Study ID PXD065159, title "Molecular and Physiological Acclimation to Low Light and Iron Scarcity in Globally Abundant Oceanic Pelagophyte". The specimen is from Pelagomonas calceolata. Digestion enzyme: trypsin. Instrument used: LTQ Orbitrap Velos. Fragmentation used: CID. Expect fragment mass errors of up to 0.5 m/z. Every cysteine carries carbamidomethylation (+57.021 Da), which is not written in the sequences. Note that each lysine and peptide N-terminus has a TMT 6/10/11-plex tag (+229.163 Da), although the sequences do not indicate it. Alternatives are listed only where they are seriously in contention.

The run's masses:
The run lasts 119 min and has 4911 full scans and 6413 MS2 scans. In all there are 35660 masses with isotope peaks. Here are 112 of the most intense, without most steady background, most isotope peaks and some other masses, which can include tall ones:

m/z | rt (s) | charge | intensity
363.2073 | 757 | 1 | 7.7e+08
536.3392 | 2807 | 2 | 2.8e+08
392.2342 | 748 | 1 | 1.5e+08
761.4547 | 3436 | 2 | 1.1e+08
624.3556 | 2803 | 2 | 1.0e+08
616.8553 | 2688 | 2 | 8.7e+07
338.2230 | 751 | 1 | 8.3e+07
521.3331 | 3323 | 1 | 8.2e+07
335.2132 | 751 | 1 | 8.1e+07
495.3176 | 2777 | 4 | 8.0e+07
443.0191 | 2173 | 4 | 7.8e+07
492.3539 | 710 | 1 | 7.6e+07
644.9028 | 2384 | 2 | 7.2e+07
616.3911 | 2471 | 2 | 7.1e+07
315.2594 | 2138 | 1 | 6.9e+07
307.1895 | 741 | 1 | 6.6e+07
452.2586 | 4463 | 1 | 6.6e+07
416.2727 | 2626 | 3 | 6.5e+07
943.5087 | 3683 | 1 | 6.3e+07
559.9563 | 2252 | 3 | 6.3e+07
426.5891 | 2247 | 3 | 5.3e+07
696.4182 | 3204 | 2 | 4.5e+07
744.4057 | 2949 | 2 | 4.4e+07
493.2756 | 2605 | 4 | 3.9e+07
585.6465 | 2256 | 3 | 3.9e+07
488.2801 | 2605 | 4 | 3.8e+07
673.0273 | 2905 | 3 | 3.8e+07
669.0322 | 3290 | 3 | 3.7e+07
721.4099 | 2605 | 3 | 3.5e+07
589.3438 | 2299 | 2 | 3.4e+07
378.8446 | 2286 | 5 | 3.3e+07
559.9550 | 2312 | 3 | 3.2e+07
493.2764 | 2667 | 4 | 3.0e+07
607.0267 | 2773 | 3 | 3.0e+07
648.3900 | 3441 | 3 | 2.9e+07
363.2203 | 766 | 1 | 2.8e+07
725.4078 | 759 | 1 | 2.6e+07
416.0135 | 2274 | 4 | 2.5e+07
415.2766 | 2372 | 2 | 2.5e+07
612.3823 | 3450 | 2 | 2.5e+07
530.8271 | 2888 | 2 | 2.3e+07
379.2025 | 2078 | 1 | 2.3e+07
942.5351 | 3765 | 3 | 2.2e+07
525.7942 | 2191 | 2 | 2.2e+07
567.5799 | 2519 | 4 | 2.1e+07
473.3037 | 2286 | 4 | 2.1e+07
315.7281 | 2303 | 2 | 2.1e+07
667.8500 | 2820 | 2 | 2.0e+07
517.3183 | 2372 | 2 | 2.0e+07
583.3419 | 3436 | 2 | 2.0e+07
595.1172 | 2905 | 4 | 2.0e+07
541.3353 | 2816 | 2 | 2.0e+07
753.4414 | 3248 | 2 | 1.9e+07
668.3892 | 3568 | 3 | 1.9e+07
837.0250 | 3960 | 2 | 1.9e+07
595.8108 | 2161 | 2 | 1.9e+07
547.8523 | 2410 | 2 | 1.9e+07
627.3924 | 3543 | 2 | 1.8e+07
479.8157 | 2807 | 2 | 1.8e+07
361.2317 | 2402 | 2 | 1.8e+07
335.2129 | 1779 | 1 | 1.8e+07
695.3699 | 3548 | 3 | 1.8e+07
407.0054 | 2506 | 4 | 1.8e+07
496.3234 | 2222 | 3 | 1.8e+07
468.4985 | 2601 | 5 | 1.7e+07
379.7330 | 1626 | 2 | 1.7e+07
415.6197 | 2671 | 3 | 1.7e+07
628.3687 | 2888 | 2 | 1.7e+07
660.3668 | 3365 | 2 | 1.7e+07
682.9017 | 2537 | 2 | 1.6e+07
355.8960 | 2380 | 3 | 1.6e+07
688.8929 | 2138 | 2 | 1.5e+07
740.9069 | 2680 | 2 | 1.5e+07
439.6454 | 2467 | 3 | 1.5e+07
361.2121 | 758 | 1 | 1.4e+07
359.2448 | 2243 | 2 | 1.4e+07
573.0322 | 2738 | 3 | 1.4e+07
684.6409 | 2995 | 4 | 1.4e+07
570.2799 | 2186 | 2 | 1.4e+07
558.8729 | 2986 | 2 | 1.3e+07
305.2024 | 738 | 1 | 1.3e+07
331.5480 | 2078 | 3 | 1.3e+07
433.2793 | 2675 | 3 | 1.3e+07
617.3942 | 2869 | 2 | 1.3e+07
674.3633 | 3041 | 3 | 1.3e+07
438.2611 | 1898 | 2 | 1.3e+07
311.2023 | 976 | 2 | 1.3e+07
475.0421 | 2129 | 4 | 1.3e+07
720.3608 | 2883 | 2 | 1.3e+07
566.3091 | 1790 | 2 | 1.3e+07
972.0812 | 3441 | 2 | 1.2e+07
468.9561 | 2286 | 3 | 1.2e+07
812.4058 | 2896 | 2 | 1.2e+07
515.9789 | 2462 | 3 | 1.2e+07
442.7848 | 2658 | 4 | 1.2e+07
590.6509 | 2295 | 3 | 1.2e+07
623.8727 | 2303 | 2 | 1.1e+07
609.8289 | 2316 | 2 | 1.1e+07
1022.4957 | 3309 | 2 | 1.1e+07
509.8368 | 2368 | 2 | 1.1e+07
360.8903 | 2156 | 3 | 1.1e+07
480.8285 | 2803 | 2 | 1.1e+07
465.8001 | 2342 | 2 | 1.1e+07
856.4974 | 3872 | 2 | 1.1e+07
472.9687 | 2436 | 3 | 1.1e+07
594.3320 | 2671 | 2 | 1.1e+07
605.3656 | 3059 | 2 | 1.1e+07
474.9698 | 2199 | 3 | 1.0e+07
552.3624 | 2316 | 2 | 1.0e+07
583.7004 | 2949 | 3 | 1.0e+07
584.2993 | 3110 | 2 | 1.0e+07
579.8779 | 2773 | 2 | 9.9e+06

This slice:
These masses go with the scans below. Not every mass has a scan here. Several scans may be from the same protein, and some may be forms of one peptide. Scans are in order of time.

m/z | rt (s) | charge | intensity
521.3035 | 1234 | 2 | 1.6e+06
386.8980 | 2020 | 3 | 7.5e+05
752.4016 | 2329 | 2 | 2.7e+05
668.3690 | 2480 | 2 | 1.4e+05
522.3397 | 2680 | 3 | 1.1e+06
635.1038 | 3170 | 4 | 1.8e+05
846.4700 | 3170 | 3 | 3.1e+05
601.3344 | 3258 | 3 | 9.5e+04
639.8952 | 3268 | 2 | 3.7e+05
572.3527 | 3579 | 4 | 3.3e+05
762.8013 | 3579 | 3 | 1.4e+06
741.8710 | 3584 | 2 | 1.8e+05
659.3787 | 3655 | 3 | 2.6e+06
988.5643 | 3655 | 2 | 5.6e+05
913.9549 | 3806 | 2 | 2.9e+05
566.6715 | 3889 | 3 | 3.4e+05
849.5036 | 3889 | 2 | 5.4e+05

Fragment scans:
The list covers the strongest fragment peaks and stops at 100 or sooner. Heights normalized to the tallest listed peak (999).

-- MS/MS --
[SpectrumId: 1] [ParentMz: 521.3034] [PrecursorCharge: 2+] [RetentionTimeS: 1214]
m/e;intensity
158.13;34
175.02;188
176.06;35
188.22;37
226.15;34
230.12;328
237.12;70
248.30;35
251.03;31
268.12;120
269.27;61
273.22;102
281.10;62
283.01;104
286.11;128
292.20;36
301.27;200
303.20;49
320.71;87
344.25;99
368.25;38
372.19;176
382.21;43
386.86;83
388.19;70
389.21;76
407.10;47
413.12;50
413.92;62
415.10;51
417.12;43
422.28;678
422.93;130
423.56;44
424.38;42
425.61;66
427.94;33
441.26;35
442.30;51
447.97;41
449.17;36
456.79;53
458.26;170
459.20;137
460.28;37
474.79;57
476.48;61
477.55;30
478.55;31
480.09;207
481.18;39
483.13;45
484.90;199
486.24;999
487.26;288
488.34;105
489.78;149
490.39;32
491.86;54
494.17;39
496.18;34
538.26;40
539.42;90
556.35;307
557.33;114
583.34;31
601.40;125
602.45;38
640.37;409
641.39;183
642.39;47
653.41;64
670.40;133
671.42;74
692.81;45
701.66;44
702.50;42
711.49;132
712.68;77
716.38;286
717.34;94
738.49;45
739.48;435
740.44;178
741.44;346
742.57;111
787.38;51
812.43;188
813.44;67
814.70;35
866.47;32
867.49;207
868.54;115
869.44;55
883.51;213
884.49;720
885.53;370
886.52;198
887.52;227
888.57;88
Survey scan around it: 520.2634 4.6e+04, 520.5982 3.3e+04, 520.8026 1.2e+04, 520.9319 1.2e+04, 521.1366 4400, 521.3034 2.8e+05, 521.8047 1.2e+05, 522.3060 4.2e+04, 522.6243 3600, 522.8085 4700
Best hit: AANPGVQR, probability 99%
Peak labels:
m/z 486.24: b3
m/z 739.48: b6
m/z 640.37: b5
m/z 741.44: y7
m/z 230.12: y4++
m/z 556.35: y5
m/z 487.26: b3 iso1
m/z 867.49: b7
m/z 301.27: b1
m/z 175.02: y1
m/z 641.39: b5 iso1
m/z 740.44: b6 iso1
m/z 372.19: b2
m/z 458.26: a3
m/z 670.40: y6
m/z 711.49: a6
m/z 286.11: y2-NH3
m/z 868.54: b7 iso1
m/z 557.33: y5 iso1
m/z 742.57: y7 iso1
m/z 273.22: a1
m/z 344.25: a2
m/z 671.42: y6 iso1
m/z 442.30: y4-NH3
m/z 303.20: y2
m/z 158.13: y1-NH3
m/z 583.34: b4

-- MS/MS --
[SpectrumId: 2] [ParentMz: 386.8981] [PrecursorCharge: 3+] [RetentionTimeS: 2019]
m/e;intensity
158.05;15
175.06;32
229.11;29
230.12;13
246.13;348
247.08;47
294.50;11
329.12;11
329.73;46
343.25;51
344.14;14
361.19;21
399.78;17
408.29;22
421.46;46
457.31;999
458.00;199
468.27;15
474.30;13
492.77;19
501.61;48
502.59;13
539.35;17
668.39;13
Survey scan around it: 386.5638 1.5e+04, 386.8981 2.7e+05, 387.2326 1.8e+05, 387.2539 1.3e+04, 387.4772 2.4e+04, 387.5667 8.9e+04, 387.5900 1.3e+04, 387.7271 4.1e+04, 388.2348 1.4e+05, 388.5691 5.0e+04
Best hit: RVAELDAR, probability 90%
Peak labels:
m/z 457.31: a2 or b6++
m/z 246.13: y2
m/z 175.06: y1
m/z 361.19: y3
m/z 474.30: y4

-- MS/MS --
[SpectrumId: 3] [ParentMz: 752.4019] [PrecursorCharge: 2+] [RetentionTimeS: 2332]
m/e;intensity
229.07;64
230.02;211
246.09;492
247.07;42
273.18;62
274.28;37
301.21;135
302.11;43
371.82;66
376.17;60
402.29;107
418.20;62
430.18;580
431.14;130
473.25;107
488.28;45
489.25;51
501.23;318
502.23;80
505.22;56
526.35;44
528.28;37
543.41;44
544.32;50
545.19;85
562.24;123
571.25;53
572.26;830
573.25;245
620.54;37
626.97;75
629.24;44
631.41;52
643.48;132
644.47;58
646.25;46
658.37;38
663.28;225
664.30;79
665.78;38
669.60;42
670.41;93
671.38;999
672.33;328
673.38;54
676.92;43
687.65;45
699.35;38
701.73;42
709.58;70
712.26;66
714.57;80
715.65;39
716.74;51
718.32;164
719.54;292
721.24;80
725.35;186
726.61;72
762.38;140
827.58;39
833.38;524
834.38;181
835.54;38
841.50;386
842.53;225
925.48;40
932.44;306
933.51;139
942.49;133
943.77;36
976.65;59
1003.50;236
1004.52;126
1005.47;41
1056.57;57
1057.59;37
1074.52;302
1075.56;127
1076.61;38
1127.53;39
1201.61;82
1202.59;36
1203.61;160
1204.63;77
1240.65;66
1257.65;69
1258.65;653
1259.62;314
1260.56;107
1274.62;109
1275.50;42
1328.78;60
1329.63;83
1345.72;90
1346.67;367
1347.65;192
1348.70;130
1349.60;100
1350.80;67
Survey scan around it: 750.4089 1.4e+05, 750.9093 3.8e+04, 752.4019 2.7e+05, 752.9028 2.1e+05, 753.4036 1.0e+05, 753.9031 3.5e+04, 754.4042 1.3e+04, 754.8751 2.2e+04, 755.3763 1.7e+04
Best hit: AEAAVAVTGGSDAR, probability 99%
Peak labels:
m/z 671.38: b5
m/z 572.26: b4
m/z 1258.65: b12
m/z 430.18: b2
m/z 833.38: y9
m/z 246.09: y2
m/z 841.50: b7
m/z 672.33: b5 iso1
m/z 501.23: b3
m/z 1259.62: b12 iso1
m/z 932.44: y10
m/z 1074.52: y12
m/z 573.25: b4 iso1
m/z 1003.50: y11
m/z 663.28: y7
m/z 842.53: b7 iso1
m/z 725.35: b6-NH3
m/z 834.38: y9 iso1
m/z 1203.61: y13
m/z 762.38: y8
m/z 933.51: y10 iso1
m/z 301.21: b1
m/z 942.49: b8
m/z 1075.56: y12 iso1
m/z 1004.52: y11 iso1
m/z 562.24: y6
m/z 402.29: a2
m/z 473.25: a3
m/z 545.19: y6-NH3
m/z 1329.63: b13
m/z 664.30: y7 iso1
m/z 1204.63: y13 iso1
m/z 1240.65: b12-H2O
m/z 229.07: y2-NH3
m/z 273.18: a1
m/z 505.22: y5
m/z 646.25: y7-NH3
m/z 488.28: y5-NH3

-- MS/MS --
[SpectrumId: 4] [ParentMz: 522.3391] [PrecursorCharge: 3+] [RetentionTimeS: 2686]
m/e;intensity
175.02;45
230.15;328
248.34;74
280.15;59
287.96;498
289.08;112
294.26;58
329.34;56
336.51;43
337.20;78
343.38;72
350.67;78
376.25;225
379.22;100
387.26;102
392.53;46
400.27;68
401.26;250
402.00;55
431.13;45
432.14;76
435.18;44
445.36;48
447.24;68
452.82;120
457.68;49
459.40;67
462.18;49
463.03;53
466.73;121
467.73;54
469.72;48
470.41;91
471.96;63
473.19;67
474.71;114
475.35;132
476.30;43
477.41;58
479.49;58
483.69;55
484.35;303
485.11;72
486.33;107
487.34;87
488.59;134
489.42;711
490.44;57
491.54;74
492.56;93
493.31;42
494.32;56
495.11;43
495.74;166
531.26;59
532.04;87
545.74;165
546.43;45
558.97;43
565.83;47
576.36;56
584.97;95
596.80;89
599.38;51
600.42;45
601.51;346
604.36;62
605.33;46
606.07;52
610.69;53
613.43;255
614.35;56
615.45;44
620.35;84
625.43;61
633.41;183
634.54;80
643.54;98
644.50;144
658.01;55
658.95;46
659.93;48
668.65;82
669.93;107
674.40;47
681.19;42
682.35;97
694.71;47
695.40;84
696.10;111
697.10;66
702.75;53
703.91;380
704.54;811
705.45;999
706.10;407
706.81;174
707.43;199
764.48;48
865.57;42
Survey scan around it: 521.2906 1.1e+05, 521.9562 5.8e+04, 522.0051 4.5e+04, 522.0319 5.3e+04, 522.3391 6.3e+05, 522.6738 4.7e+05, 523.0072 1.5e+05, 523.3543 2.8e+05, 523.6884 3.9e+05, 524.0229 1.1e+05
Best hit: KLTMGTVK, probability 99%
Peak labels:
m/z 401.26: b3++
m/z 376.25: y1
m/z 633.41: y4
m/z 495.74: b5++
m/z 545.74: b6++
m/z 475.35: y2
m/z 466.73: b4++
m/z 486.33: b5-H2O++
m/z 634.54: y4 iso1
m/z 576.36: y3
m/z 764.48: y5
m/z 476.30: y2 iso1
m/z 865.57: y6

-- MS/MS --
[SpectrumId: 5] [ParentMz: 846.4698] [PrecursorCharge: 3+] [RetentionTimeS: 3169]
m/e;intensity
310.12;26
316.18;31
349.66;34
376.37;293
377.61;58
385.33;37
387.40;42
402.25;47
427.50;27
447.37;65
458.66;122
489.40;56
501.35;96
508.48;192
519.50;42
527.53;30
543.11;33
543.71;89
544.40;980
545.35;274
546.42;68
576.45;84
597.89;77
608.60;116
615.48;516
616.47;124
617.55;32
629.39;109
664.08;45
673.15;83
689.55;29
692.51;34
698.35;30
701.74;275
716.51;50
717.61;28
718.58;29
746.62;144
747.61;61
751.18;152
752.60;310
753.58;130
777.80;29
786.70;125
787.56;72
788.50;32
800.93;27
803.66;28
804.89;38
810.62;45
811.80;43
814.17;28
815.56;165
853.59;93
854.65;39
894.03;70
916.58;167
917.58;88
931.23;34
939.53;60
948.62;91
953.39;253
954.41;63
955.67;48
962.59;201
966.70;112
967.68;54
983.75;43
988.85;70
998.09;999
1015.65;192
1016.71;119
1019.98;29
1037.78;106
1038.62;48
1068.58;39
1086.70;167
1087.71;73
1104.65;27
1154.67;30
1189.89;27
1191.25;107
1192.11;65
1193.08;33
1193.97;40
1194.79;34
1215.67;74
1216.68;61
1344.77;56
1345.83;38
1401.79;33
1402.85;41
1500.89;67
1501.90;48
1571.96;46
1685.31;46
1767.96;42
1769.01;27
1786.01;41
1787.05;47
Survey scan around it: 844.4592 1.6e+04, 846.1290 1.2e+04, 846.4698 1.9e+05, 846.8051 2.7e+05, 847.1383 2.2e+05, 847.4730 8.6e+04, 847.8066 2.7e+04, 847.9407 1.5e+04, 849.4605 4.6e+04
Best hit: TAVQSAEVAEEGVALTHAPAK, probability 99%
Peak labels:
m/z 544.40: y3
m/z 615.48: y4
m/z 752.60: y5
m/z 376.37: y1
m/z 701.74: b12++
m/z 545.35: y3 iso1
m/z 953.39: b17-H2O++ or b17-NH3++
m/z 1015.65: b8
m/z 508.48: y13+++ or b8++
m/z 916.58: b7
m/z 1086.70: b9
m/z 751.18: b13++
m/z 753.58: y5 iso1
m/z 786.70: b14++
m/z 616.47: y4 iso1
m/z 1016.71: b8 iso1
m/z 608.60: b10++
m/z 966.70: y7
m/z 629.39: b4
m/z 1037.78: y8
m/z 501.35: b3
m/z 853.59: y6
m/z 948.62: y7-H2O
m/z 917.58: b7 iso1
m/z 673.15: b11++
m/z 1215.67: b10
m/z 1087.71: b9 iso1
m/z 1500.89: b13
m/z 447.37: y2
m/z 1216.68: b10 iso1
m/z 1344.77: b11
m/z 967.68: y7 iso1
m/z 716.51: b5
m/z 1038.62: y8 iso1
m/z 1501.90: b13 iso1
m/z 402.25: b2
m/z 1787.05: b16 iso1
m/z 1571.96: b14
m/z 519.50: y8++
m/z 1786.01: b16
m/z 854.65: y6 iso1
m/z 1345.83: b11 iso1
m/z 1401.79: b12
m/z 717.61: b5 iso1

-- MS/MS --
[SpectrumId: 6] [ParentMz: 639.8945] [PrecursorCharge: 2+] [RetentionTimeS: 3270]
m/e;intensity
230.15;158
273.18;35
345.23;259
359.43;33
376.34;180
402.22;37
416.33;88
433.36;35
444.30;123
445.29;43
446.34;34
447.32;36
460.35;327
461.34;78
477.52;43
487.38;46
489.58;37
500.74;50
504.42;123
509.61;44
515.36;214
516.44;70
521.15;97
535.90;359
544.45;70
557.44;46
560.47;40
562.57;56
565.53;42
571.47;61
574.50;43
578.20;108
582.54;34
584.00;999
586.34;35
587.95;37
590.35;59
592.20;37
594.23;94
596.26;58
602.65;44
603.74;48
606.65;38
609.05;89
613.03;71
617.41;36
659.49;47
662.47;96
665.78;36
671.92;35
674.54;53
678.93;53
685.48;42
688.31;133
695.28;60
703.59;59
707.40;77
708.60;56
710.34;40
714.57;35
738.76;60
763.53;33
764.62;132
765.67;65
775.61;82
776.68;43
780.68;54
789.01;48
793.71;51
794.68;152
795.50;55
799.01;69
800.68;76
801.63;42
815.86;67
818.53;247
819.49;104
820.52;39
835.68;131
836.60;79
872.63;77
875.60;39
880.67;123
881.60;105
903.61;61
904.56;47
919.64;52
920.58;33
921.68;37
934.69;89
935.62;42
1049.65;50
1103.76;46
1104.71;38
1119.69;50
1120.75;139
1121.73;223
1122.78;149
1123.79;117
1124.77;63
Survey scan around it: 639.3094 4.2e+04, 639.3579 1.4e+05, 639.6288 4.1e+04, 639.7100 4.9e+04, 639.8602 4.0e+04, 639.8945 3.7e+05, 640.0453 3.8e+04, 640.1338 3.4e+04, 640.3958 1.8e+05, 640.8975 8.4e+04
Best hit: DVAFLQK, probability 99%
Peak labels:
m/z 345.23: b1
m/z 818.53: y5-NH3
m/z 515.36: b3
m/z 376.34: y1
m/z 764.62: y4
m/z 835.68: y5
m/z 444.30: b2
m/z 504.42: y2
m/z 819.49: y5-NH3 iso1
m/z 662.47: b4
m/z 934.69: y6
m/z 416.33: a2
m/z 775.61: b5
m/z 836.60: y5 iso1
m/z 516.44: b3 iso1
m/z 765.67: y4 iso1
m/z 903.61: b6
m/z 776.68: b5 iso1
m/z 445.29: b2 iso1
m/z 935.62: y6 iso1
m/z 875.60: a6
m/z 617.41: y3

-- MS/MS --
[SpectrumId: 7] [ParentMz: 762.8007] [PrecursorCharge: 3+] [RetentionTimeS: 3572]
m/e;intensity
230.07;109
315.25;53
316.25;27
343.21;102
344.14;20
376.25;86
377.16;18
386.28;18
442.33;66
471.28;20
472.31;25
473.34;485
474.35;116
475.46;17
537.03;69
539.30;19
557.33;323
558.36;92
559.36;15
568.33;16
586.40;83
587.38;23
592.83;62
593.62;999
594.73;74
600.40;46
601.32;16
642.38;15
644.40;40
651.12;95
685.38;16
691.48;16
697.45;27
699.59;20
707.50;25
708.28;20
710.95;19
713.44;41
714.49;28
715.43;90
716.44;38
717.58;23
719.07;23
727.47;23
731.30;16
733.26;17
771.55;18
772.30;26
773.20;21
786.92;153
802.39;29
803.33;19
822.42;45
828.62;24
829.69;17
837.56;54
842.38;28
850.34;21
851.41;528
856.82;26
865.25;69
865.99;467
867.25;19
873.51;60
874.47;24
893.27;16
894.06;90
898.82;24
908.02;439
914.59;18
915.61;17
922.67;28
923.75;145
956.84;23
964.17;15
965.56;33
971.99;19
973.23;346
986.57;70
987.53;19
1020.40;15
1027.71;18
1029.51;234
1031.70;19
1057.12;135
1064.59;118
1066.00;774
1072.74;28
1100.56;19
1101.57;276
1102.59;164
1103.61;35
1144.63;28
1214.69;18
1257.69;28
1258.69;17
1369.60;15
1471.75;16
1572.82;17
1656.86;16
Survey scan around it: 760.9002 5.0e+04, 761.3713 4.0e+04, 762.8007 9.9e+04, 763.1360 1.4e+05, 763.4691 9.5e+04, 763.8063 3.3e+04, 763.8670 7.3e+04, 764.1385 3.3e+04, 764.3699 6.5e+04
Best hit: IVDSTGALDLKEIPK, probability 99%
Peak labels:
m/z 593.62: y6++
m/z 851.41: b12++
m/z 473.34: y2
m/z 865.99: y12++
m/z 908.02: b13++
m/z 557.33: b3
m/z 1101.57: b9
m/z 1102.59: b9 iso1
m/z 786.92: b11++
m/z 474.35: y2 iso1
m/z 343.21: b1
m/z 651.12: y7++
m/z 558.36: b3 iso1
m/z 715.43: y4
m/z 376.25: y1
m/z 586.40: y3
m/z 986.57: b8
m/z 537.03: y5++
m/z 442.33: b2
m/z 873.51: b7
m/z 315.25: a1
m/z 644.40: b4
m/z 716.44: y4 iso1
m/z 802.39: b6
m/z 1072.74: y5
m/z 697.45: y4-H2O
m/z 707.50: y8++
m/z 874.47: b7 iso1
m/z 727.47: b5-H2O
m/z 587.38: y3 iso1
m/z 987.53: b8 iso1
m/z 803.33: b6 iso1
m/z 377.16: y1 iso1
m/z 1214.69: b10

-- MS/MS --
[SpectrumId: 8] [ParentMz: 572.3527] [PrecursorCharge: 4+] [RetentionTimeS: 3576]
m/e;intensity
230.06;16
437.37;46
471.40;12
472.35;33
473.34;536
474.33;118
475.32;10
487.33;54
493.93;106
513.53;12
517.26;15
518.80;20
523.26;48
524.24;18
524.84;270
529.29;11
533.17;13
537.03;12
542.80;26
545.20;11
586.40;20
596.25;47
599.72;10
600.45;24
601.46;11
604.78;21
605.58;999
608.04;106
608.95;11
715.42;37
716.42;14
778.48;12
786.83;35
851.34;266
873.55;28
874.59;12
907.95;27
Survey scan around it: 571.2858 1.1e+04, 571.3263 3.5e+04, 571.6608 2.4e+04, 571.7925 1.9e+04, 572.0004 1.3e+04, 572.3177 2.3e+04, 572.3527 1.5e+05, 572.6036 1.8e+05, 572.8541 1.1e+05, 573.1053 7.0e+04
The same neutral mass as scan 7, at another charge and at about the same time. Shared peaks include scan 7's b7, b11++, b12++, y2 and y4.
Best hit: IVDSTGALDLKEIPK, probability 90%
Peak labels:
m/z 473.34: y2
m/z 851.34: b12++
m/z 474.33: y2 iso1
m/z 608.04: b10++
m/z 493.93: b8++
m/z 437.37: b7++
m/z 715.42: y4
m/z 786.83: b11++
m/z 873.55: b7
m/z 716.42: y4 iso1
m/z 874.59: b7 iso1

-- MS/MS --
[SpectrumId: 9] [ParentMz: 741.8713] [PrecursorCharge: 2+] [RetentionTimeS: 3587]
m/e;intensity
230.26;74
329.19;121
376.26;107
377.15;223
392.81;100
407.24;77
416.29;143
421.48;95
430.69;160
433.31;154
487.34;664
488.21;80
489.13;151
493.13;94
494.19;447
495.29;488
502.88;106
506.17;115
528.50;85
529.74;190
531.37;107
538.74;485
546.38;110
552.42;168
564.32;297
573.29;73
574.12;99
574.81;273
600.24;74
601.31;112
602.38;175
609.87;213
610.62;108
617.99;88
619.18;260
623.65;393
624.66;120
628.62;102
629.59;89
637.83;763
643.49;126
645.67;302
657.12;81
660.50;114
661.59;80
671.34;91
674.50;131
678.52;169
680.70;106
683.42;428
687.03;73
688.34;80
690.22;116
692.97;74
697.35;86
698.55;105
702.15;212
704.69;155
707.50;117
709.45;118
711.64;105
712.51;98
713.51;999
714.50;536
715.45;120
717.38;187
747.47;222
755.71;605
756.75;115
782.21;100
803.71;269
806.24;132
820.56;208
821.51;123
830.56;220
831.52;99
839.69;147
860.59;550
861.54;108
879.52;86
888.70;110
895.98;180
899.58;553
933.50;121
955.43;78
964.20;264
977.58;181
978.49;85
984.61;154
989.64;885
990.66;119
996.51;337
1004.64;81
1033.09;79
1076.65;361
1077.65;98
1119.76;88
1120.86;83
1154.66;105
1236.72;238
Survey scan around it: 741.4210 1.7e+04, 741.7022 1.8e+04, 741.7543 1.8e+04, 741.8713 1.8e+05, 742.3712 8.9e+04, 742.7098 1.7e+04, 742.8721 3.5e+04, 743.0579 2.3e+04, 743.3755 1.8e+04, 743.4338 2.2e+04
Best hit: VSAPYLESCEV, probability 99%
Peak labels:
m/z 989.64: b7
m/z 487.34: b3
m/z 899.58: y7
m/z 860.59: b6
m/z 494.19: y4
m/z 1076.65: b8
m/z 996.51: y8
m/z 1236.72: b9
m/z 747.47: b5
m/z 416.29: b2
m/z 329.19: b1
m/z 990.66: b7 iso1
m/z 861.54: b6 iso1
m/z 1154.66: y10
m/z 1077.65: b8 iso1
m/z 488.21: b3 iso1
m/z 407.24: y3
m/z 230.26: y2-NH3

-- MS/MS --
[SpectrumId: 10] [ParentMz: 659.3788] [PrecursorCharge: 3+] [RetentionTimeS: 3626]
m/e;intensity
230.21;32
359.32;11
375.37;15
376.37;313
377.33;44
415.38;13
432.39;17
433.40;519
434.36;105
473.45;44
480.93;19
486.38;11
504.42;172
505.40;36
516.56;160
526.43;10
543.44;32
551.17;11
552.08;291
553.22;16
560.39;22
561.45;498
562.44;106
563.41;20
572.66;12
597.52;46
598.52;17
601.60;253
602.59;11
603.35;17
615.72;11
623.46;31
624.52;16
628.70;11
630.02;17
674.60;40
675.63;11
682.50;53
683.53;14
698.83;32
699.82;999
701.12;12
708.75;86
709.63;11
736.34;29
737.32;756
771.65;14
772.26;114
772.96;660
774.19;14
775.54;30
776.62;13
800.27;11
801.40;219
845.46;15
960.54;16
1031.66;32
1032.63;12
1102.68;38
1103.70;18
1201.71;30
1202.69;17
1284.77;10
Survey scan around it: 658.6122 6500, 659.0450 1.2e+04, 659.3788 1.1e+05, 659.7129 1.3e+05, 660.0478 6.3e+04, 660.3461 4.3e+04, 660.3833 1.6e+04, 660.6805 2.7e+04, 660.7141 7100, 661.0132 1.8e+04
Best hit: AGPAGVYDAAVTLGAGK, probability 99%
Peak labels:
m/z 699.82: b13-H2O++
m/z 737.32: b14++
m/z 433.40: y2
m/z 561.45: y4
m/z 376.37: y1
m/z 552.08: b10++
m/z 601.60: b11++
m/z 504.42: y3
m/z 516.56: b9++
m/z 772.26: b15++
m/z 562.44: y4 iso1
m/z 434.36: y2 iso1
m/z 708.75: b13++
m/z 682.50: b6
m/z 473.45: y8++
m/z 377.33: y1 iso1
m/z 674.60: y5
m/z 1102.68: b10
m/z 505.40: y3 iso1
m/z 1031.66: b9
m/z 1201.71: b11
m/z 775.54: y6
m/z 1103.70: b10 iso1
m/z 1202.69: b11 iso1
m/z 960.54: b8
m/z 683.53: b6 iso1
m/z 776.62: y6 iso1
m/z 1032.63: b9 iso1
m/z 675.63: y5 iso1

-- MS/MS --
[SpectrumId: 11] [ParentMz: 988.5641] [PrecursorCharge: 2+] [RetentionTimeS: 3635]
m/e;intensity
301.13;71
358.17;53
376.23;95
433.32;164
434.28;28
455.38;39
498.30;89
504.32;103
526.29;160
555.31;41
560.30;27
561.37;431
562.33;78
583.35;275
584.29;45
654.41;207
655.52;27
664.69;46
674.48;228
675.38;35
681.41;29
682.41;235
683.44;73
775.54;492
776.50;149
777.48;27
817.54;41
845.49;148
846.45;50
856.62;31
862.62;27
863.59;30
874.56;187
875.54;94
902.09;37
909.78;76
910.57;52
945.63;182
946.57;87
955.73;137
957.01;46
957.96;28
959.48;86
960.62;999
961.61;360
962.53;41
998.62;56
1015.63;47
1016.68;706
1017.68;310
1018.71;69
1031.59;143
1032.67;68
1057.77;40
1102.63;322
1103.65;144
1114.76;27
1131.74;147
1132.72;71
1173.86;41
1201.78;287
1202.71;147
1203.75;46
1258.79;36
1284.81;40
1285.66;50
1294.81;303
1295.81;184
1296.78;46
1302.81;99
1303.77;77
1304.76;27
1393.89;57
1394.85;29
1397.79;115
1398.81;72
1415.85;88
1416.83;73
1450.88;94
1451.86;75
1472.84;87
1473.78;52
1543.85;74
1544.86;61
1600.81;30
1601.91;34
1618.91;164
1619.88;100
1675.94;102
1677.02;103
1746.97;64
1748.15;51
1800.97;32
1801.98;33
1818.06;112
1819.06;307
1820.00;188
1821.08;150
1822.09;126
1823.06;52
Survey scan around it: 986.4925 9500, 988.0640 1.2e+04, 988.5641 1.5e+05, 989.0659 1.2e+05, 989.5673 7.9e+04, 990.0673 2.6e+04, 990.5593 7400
Same neutral mass as scan 10, at another charge and at about the same time. Shared peaks include scan 10's b10, b11, y1, y2, y3, y4, y5 and y6.
Best hit: AGPAGVYDAAVTLGAGK, probability 99%
Peak labels:
m/z 960.62: b8
m/z 1016.68: y9
m/z 775.54: y6
m/z 561.37: y4
m/z 961.61: b8 iso1
m/z 1102.63: b10
m/z 1017.68: y9 iso1
m/z 1294.81: y11
m/z 1201.78: b11
m/z 583.35: b5
m/z 682.41: b6
m/z 674.48: y5
m/z 654.41: a6
m/z 874.56: y7
m/z 1295.81: y11 iso1
m/z 945.63: y8
m/z 433.32: y2
m/z 1618.91: y15
m/z 526.29: b4
m/z 776.50: y6 iso1
m/z 845.49: b7
m/z 1131.74: y10
m/z 1202.71: b11 iso1
m/z 1103.65: b10 iso1
m/z 1031.59: b9
m/z 1397.79: b13-H2O
m/z 1677.02: y16 iso1
m/z 504.32: y3
m/z 1675.94: y16
m/z 1619.88: y15 iso1
m/z 1302.81: b12
m/z 376.23: y1
m/z 1450.88: y13
m/z 875.54: y7 iso1
m/z 498.30: a4
m/z 1415.85: b13
m/z 1472.84: b14
m/z 946.57: y8 iso1
m/z 562.33: y4 iso1
m/z 1303.77: b12 iso1
m/z 1451.86: y13 iso1
m/z 1543.85: b15
m/z 1416.83: b13 iso1
m/z 683.44: b6 iso1
m/z 1132.72: y10 iso1
m/z 301.13: b1
m/z 1032.67: b9 iso1
m/z 1544.86: b15 iso1
m/z 1393.89: y12
m/z 998.62: y9-H2O
m/z 358.17: b2
m/z 1473.78: b14 iso1
m/z 846.45: b7 iso1
m/z 584.29: b5 iso1
m/z 817.54: a7
m/z 555.31: a5
m/z 1284.81: b12-H2O
m/z 455.38: b3
m/z 675.38: y5 iso1
m/z 1601.91: y15-NH3
m/z 856.62: y7-H2O
m/z 1600.81: b16
m/z 1394.85: y12 iso1
m/z 434.28: y2 iso1
m/z 1114.76: y10-NH3

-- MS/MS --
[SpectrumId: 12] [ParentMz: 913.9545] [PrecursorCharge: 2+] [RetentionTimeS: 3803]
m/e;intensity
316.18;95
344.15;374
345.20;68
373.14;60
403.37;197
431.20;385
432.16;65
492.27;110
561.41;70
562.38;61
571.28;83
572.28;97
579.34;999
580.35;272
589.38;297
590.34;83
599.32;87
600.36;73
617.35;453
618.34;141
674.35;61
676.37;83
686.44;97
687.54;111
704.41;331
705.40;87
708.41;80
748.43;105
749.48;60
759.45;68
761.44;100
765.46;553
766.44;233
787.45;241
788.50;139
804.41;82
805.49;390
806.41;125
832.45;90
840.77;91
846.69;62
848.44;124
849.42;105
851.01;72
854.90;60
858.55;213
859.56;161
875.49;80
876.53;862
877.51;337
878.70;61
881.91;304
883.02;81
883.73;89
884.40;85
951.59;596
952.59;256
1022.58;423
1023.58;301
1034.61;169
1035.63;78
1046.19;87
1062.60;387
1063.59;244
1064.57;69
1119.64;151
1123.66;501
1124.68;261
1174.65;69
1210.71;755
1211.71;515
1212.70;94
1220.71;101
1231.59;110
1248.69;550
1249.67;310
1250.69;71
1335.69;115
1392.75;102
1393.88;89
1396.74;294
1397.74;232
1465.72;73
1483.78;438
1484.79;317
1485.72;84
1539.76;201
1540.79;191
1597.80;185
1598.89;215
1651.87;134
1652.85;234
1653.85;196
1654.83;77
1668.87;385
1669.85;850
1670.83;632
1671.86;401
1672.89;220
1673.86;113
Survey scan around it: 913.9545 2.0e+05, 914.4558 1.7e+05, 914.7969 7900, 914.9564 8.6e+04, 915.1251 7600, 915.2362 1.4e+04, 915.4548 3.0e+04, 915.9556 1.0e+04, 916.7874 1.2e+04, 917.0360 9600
Best hit: NSWSTAWGESGFIR, probability 99%
Peak labels:
m/z 579.34: y5
m/z 876.53: b6
m/z 1210.71: y11
m/z 951.59: y8
m/z 765.46: y7
m/z 1248.69: b9
m/z 1211.71: y11 iso1
m/z 1123.66: y10
m/z 617.35: b3
m/z 1483.78: y13
m/z 1022.58: y9
m/z 805.49: b5
m/z 1062.60: b7
m/z 431.20: b2
m/z 344.15: b1
m/z 877.51: b6 iso1
m/z 704.41: b4
m/z 1484.79: y13 iso1
m/z 1249.67: b9 iso1
m/z 1023.58: y9 iso1
m/z 589.38: a3
m/z 1396.74: y12
m/z 580.35: y5 iso1
m/z 1124.68: y10 iso1
m/z 952.59: y8 iso1
m/z 1063.59: b7 iso1
m/z 787.45: b5-H2O
m/z 1652.85: b13
m/z 766.44: y7 iso1
m/z 1397.74: y12 iso1
m/z 858.55: b6-H2O
m/z 1539.76: b12
m/z 403.37: a2
m/z 1653.85: b13 iso1
m/z 1540.79: b12 iso1
m/z 1034.61: a7
m/z 1119.64: b8
m/z 618.34: b3 iso1
m/z 806.41: b5 iso1
m/z 848.44: a6
m/z 1335.69: b10
m/z 687.54: b4-NH3
m/z 492.27: y4
m/z 1231.59: b9-NH3
m/z 748.43: y7-NH3
m/z 1392.75: b11
m/z 1220.71: a9
m/z 686.44: b4-H2O
m/z 1393.88: b11 iso1
m/z 705.40: b4 iso1
m/z 599.32: b3-H2O
m/z 676.37: a4
m/z 708.41: y6
m/z 1465.72: y13-H2O
m/z 561.41: y5-H2O
m/z 432.16: b2 iso1
m/z 749.48: y7-NH3 iso1

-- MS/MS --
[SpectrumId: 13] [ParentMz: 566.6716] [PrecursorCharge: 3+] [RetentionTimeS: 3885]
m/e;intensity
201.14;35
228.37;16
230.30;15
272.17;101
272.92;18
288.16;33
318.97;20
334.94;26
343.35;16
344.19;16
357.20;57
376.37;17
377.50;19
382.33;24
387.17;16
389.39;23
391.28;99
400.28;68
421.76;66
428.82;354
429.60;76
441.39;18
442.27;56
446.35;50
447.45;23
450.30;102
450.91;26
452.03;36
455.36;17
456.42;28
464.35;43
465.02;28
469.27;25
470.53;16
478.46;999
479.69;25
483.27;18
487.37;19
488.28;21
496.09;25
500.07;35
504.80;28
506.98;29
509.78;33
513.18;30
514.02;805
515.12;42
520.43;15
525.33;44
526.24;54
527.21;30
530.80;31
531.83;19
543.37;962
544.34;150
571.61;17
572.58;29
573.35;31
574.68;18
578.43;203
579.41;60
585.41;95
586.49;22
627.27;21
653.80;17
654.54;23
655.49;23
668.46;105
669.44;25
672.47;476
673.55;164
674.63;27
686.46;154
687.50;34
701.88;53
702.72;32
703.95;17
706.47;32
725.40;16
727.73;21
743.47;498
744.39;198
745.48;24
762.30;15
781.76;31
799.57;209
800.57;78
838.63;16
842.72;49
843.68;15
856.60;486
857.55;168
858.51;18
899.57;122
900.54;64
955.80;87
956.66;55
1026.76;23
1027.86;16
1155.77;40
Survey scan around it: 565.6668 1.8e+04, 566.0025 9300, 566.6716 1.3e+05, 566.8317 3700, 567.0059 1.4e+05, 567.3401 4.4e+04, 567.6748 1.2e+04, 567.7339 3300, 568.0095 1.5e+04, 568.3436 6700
Best hit: ILETIGVAEPGTLR, probability 99%
Peak labels:
m/z 478.46: b7++
m/z 543.37: y5
m/z 514.02: b8++
m/z 743.47: y7
m/z 856.60: b6
m/z 672.47: y6
m/z 428.82: b6++
m/z 799.57: b5
m/z 578.43: b9++
m/z 744.39: y7 iso1
m/z 857.55: b6 iso1
m/z 673.55: y6 iso1
m/z 686.46: b4
m/z 544.34: y5 iso1
m/z 899.57: y9
m/z 668.46: b4-H2O
m/z 450.30: y9++
m/z 272.17: y5++
m/z 585.41: b3
m/z 955.80: b7
m/z 800.57: b5 iso1
m/z 421.76: y8++
m/z 900.54: y9 iso1
m/z 956.66: b7 iso1
m/z 446.35: y4
m/z 525.33: y5-H2O
m/z 1155.77: b9
m/z 687.50: b4 iso1
m/z 506.98: y10++
m/z 456.42: b2
m/z 669.44: b4-H2O iso1
m/z 1026.76: b8
m/z 389.39: y3
m/z 586.49: b3 iso1
m/z 1027.86: b8 iso1

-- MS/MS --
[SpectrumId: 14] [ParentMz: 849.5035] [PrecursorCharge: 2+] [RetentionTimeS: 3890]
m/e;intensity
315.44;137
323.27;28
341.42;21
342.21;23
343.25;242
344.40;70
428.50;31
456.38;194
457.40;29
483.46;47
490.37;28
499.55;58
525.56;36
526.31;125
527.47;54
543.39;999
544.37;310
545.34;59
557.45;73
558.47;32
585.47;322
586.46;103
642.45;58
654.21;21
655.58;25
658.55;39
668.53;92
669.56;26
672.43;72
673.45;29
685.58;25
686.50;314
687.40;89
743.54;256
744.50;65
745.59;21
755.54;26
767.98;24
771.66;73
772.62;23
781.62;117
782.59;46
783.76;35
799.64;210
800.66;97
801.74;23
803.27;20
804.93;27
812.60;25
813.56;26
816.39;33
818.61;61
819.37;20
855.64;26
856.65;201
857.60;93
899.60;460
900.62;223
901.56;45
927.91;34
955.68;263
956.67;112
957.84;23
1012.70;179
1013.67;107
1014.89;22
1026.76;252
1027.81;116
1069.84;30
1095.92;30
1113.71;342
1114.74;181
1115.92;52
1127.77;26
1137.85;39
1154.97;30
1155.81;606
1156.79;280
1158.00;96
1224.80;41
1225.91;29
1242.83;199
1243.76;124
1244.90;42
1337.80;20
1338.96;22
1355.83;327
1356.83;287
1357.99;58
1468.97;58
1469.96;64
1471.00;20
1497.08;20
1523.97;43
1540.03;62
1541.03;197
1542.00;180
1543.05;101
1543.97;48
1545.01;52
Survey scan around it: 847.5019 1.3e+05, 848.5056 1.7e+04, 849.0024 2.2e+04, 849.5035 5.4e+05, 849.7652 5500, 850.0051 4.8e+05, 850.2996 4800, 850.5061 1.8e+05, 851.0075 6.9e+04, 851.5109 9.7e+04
The same neutral mass as scan 13, in a different charge state and at about the same time. The peaks in common include that scan's b6, b7, b8, b9, y5, y6, y7 and y9.
Best hit: ILETIGVAEPGTLR, probability 99%
Peak labels:
m/z 543.39: y5
m/z 1155.81: b9
m/z 899.60: y9
m/z 1113.71: y11
m/z 1355.83: y13
m/z 585.47: b3
m/z 686.50: b4
m/z 544.37: y5 iso1
m/z 1356.83: y13 iso1
m/z 1156.79: b9 iso1
m/z 955.68: b7
m/z 743.54: y7
m/z 1026.76: b8
m/z 343.25: b1
m/z 900.62: y9 iso1
m/z 799.64: b5
m/z 856.65: b6
m/z 1242.83: y12
m/z 456.38: b2
m/z 1114.74: y11 iso1
m/z 1012.70: y10
m/z 315.44: a1
m/z 526.31: y5-NH3
m/z 1243.76: y12 iso1
m/z 781.62: b5-H2O
m/z 1027.81: b8 iso1
m/z 956.67: b7 iso1
m/z 1013.67: y10 iso1
m/z 586.46: b3 iso1
m/z 800.66: b5 iso1
m/z 857.60: b6 iso1
m/z 668.53: b4-H2O
m/z 687.40: b4 iso1
m/z 771.66: a5
m/z 672.43: y6
m/z 744.50: y7 iso1
m/z 527.47: y5-NH3 iso1
m/z 1523.97: b13
m/z 658.55: a4
m/z 1137.85: b9-H2O
m/z 428.50: a2
m/z 673.45: y6 iso1
m/z 457.40: b2 iso1
m/z 1127.77: a9
m/z 669.56: b4-H2O iso1
m/z 1337.80: y13-H2O

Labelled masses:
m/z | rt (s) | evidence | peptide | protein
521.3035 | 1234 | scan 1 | AANPGVQR | Formate/nitrite transporter (A0A8J2WZZ1)
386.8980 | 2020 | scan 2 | RVAELDAR | Peptidase C1A papain C-terminal domain-containing protein (A0A8J2SGE2)
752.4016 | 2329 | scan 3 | AEAAVAVTGGSDAR | Formate/nitrite transporter (A0A8J2WZZ1)
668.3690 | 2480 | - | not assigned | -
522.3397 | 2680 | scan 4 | KLTMGTVK | Methyltransferase (A0A8J2WQ70)
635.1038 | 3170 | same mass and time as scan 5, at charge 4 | TAVQSAEVAEEGVALTHAPAK | Dihydrolipoyl dehydrogenase (A0A7S3ZWC8)
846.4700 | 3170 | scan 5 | TAVQSAEVAEEGVALTHAPAK | Dihydrolipoyl dehydrogenase (A0A7S3ZWC8)
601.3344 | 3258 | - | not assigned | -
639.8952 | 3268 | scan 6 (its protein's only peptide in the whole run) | DVAFLQK | PIPK domain-containing protein (A0A8J2SDF0) (rests on one peptide)
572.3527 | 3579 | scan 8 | IVDSTGALDLKEIPK | Dihydrolipoyl dehydrogenase (A0A7S3ZWC8)
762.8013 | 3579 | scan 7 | IVDSTGALDLKEIPK | Dihydrolipoyl dehydrogenase (A0A7S3ZWC8)
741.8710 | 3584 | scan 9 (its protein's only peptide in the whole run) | VSAPYLESCEV | Mitochondrial fission process protein 1 (A0A8J2SRL8) (rests on one peptide)
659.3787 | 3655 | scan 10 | AGPAGVYDAAVTLGAGK | Formate/nitrite transporter (A0A8J2WZZ1)
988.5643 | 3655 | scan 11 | AGPAGVYDAAVTLGAGK | Formate/nitrite transporter (A0A8J2WZZ1)
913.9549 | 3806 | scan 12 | NSWSTAWGESGFIR | Peptidase C1A papain C-terminal domain-containing protein (A0A8J2SGE2)
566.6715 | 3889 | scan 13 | ILETIGVAEPGTLR | Methyltransferase (A0A8J2WQ70)
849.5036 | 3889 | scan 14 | ILETIGVAEPGTLR | Methyltransferase (A0A8J2WQ70)

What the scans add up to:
- Scans 1, 3, 10 and 11: 3 peptides of Formate/nitrite transporter (PECAL_4P16880, A0A8J2WZZ1). These scans cover residues 36-66 and 104-111 of its 301 residues.
- Scans 2 and 12: 2 peptides of Peptidase C1A papain C-terminal domain-containing protein (PECAL_2P01950, A0A8J2SGE2). These scans cover residues 125-132 and 407-420 of its 458 residues.
- Scans 4, 13 and 14: 2 peptides of Methyltransferase (PECAL_1P09200, A0A8J2WQ70). These scans cover residues 380-401 of its 460 residues.
- Scans 5, 7 and 8: 2 peptides of Dihydrolipoyl dehydrogenase (PCAL00307_LOCUS11496, A0A7S3ZWC8). These scans cover residues 235-249 and 310-330 of its 541 residues.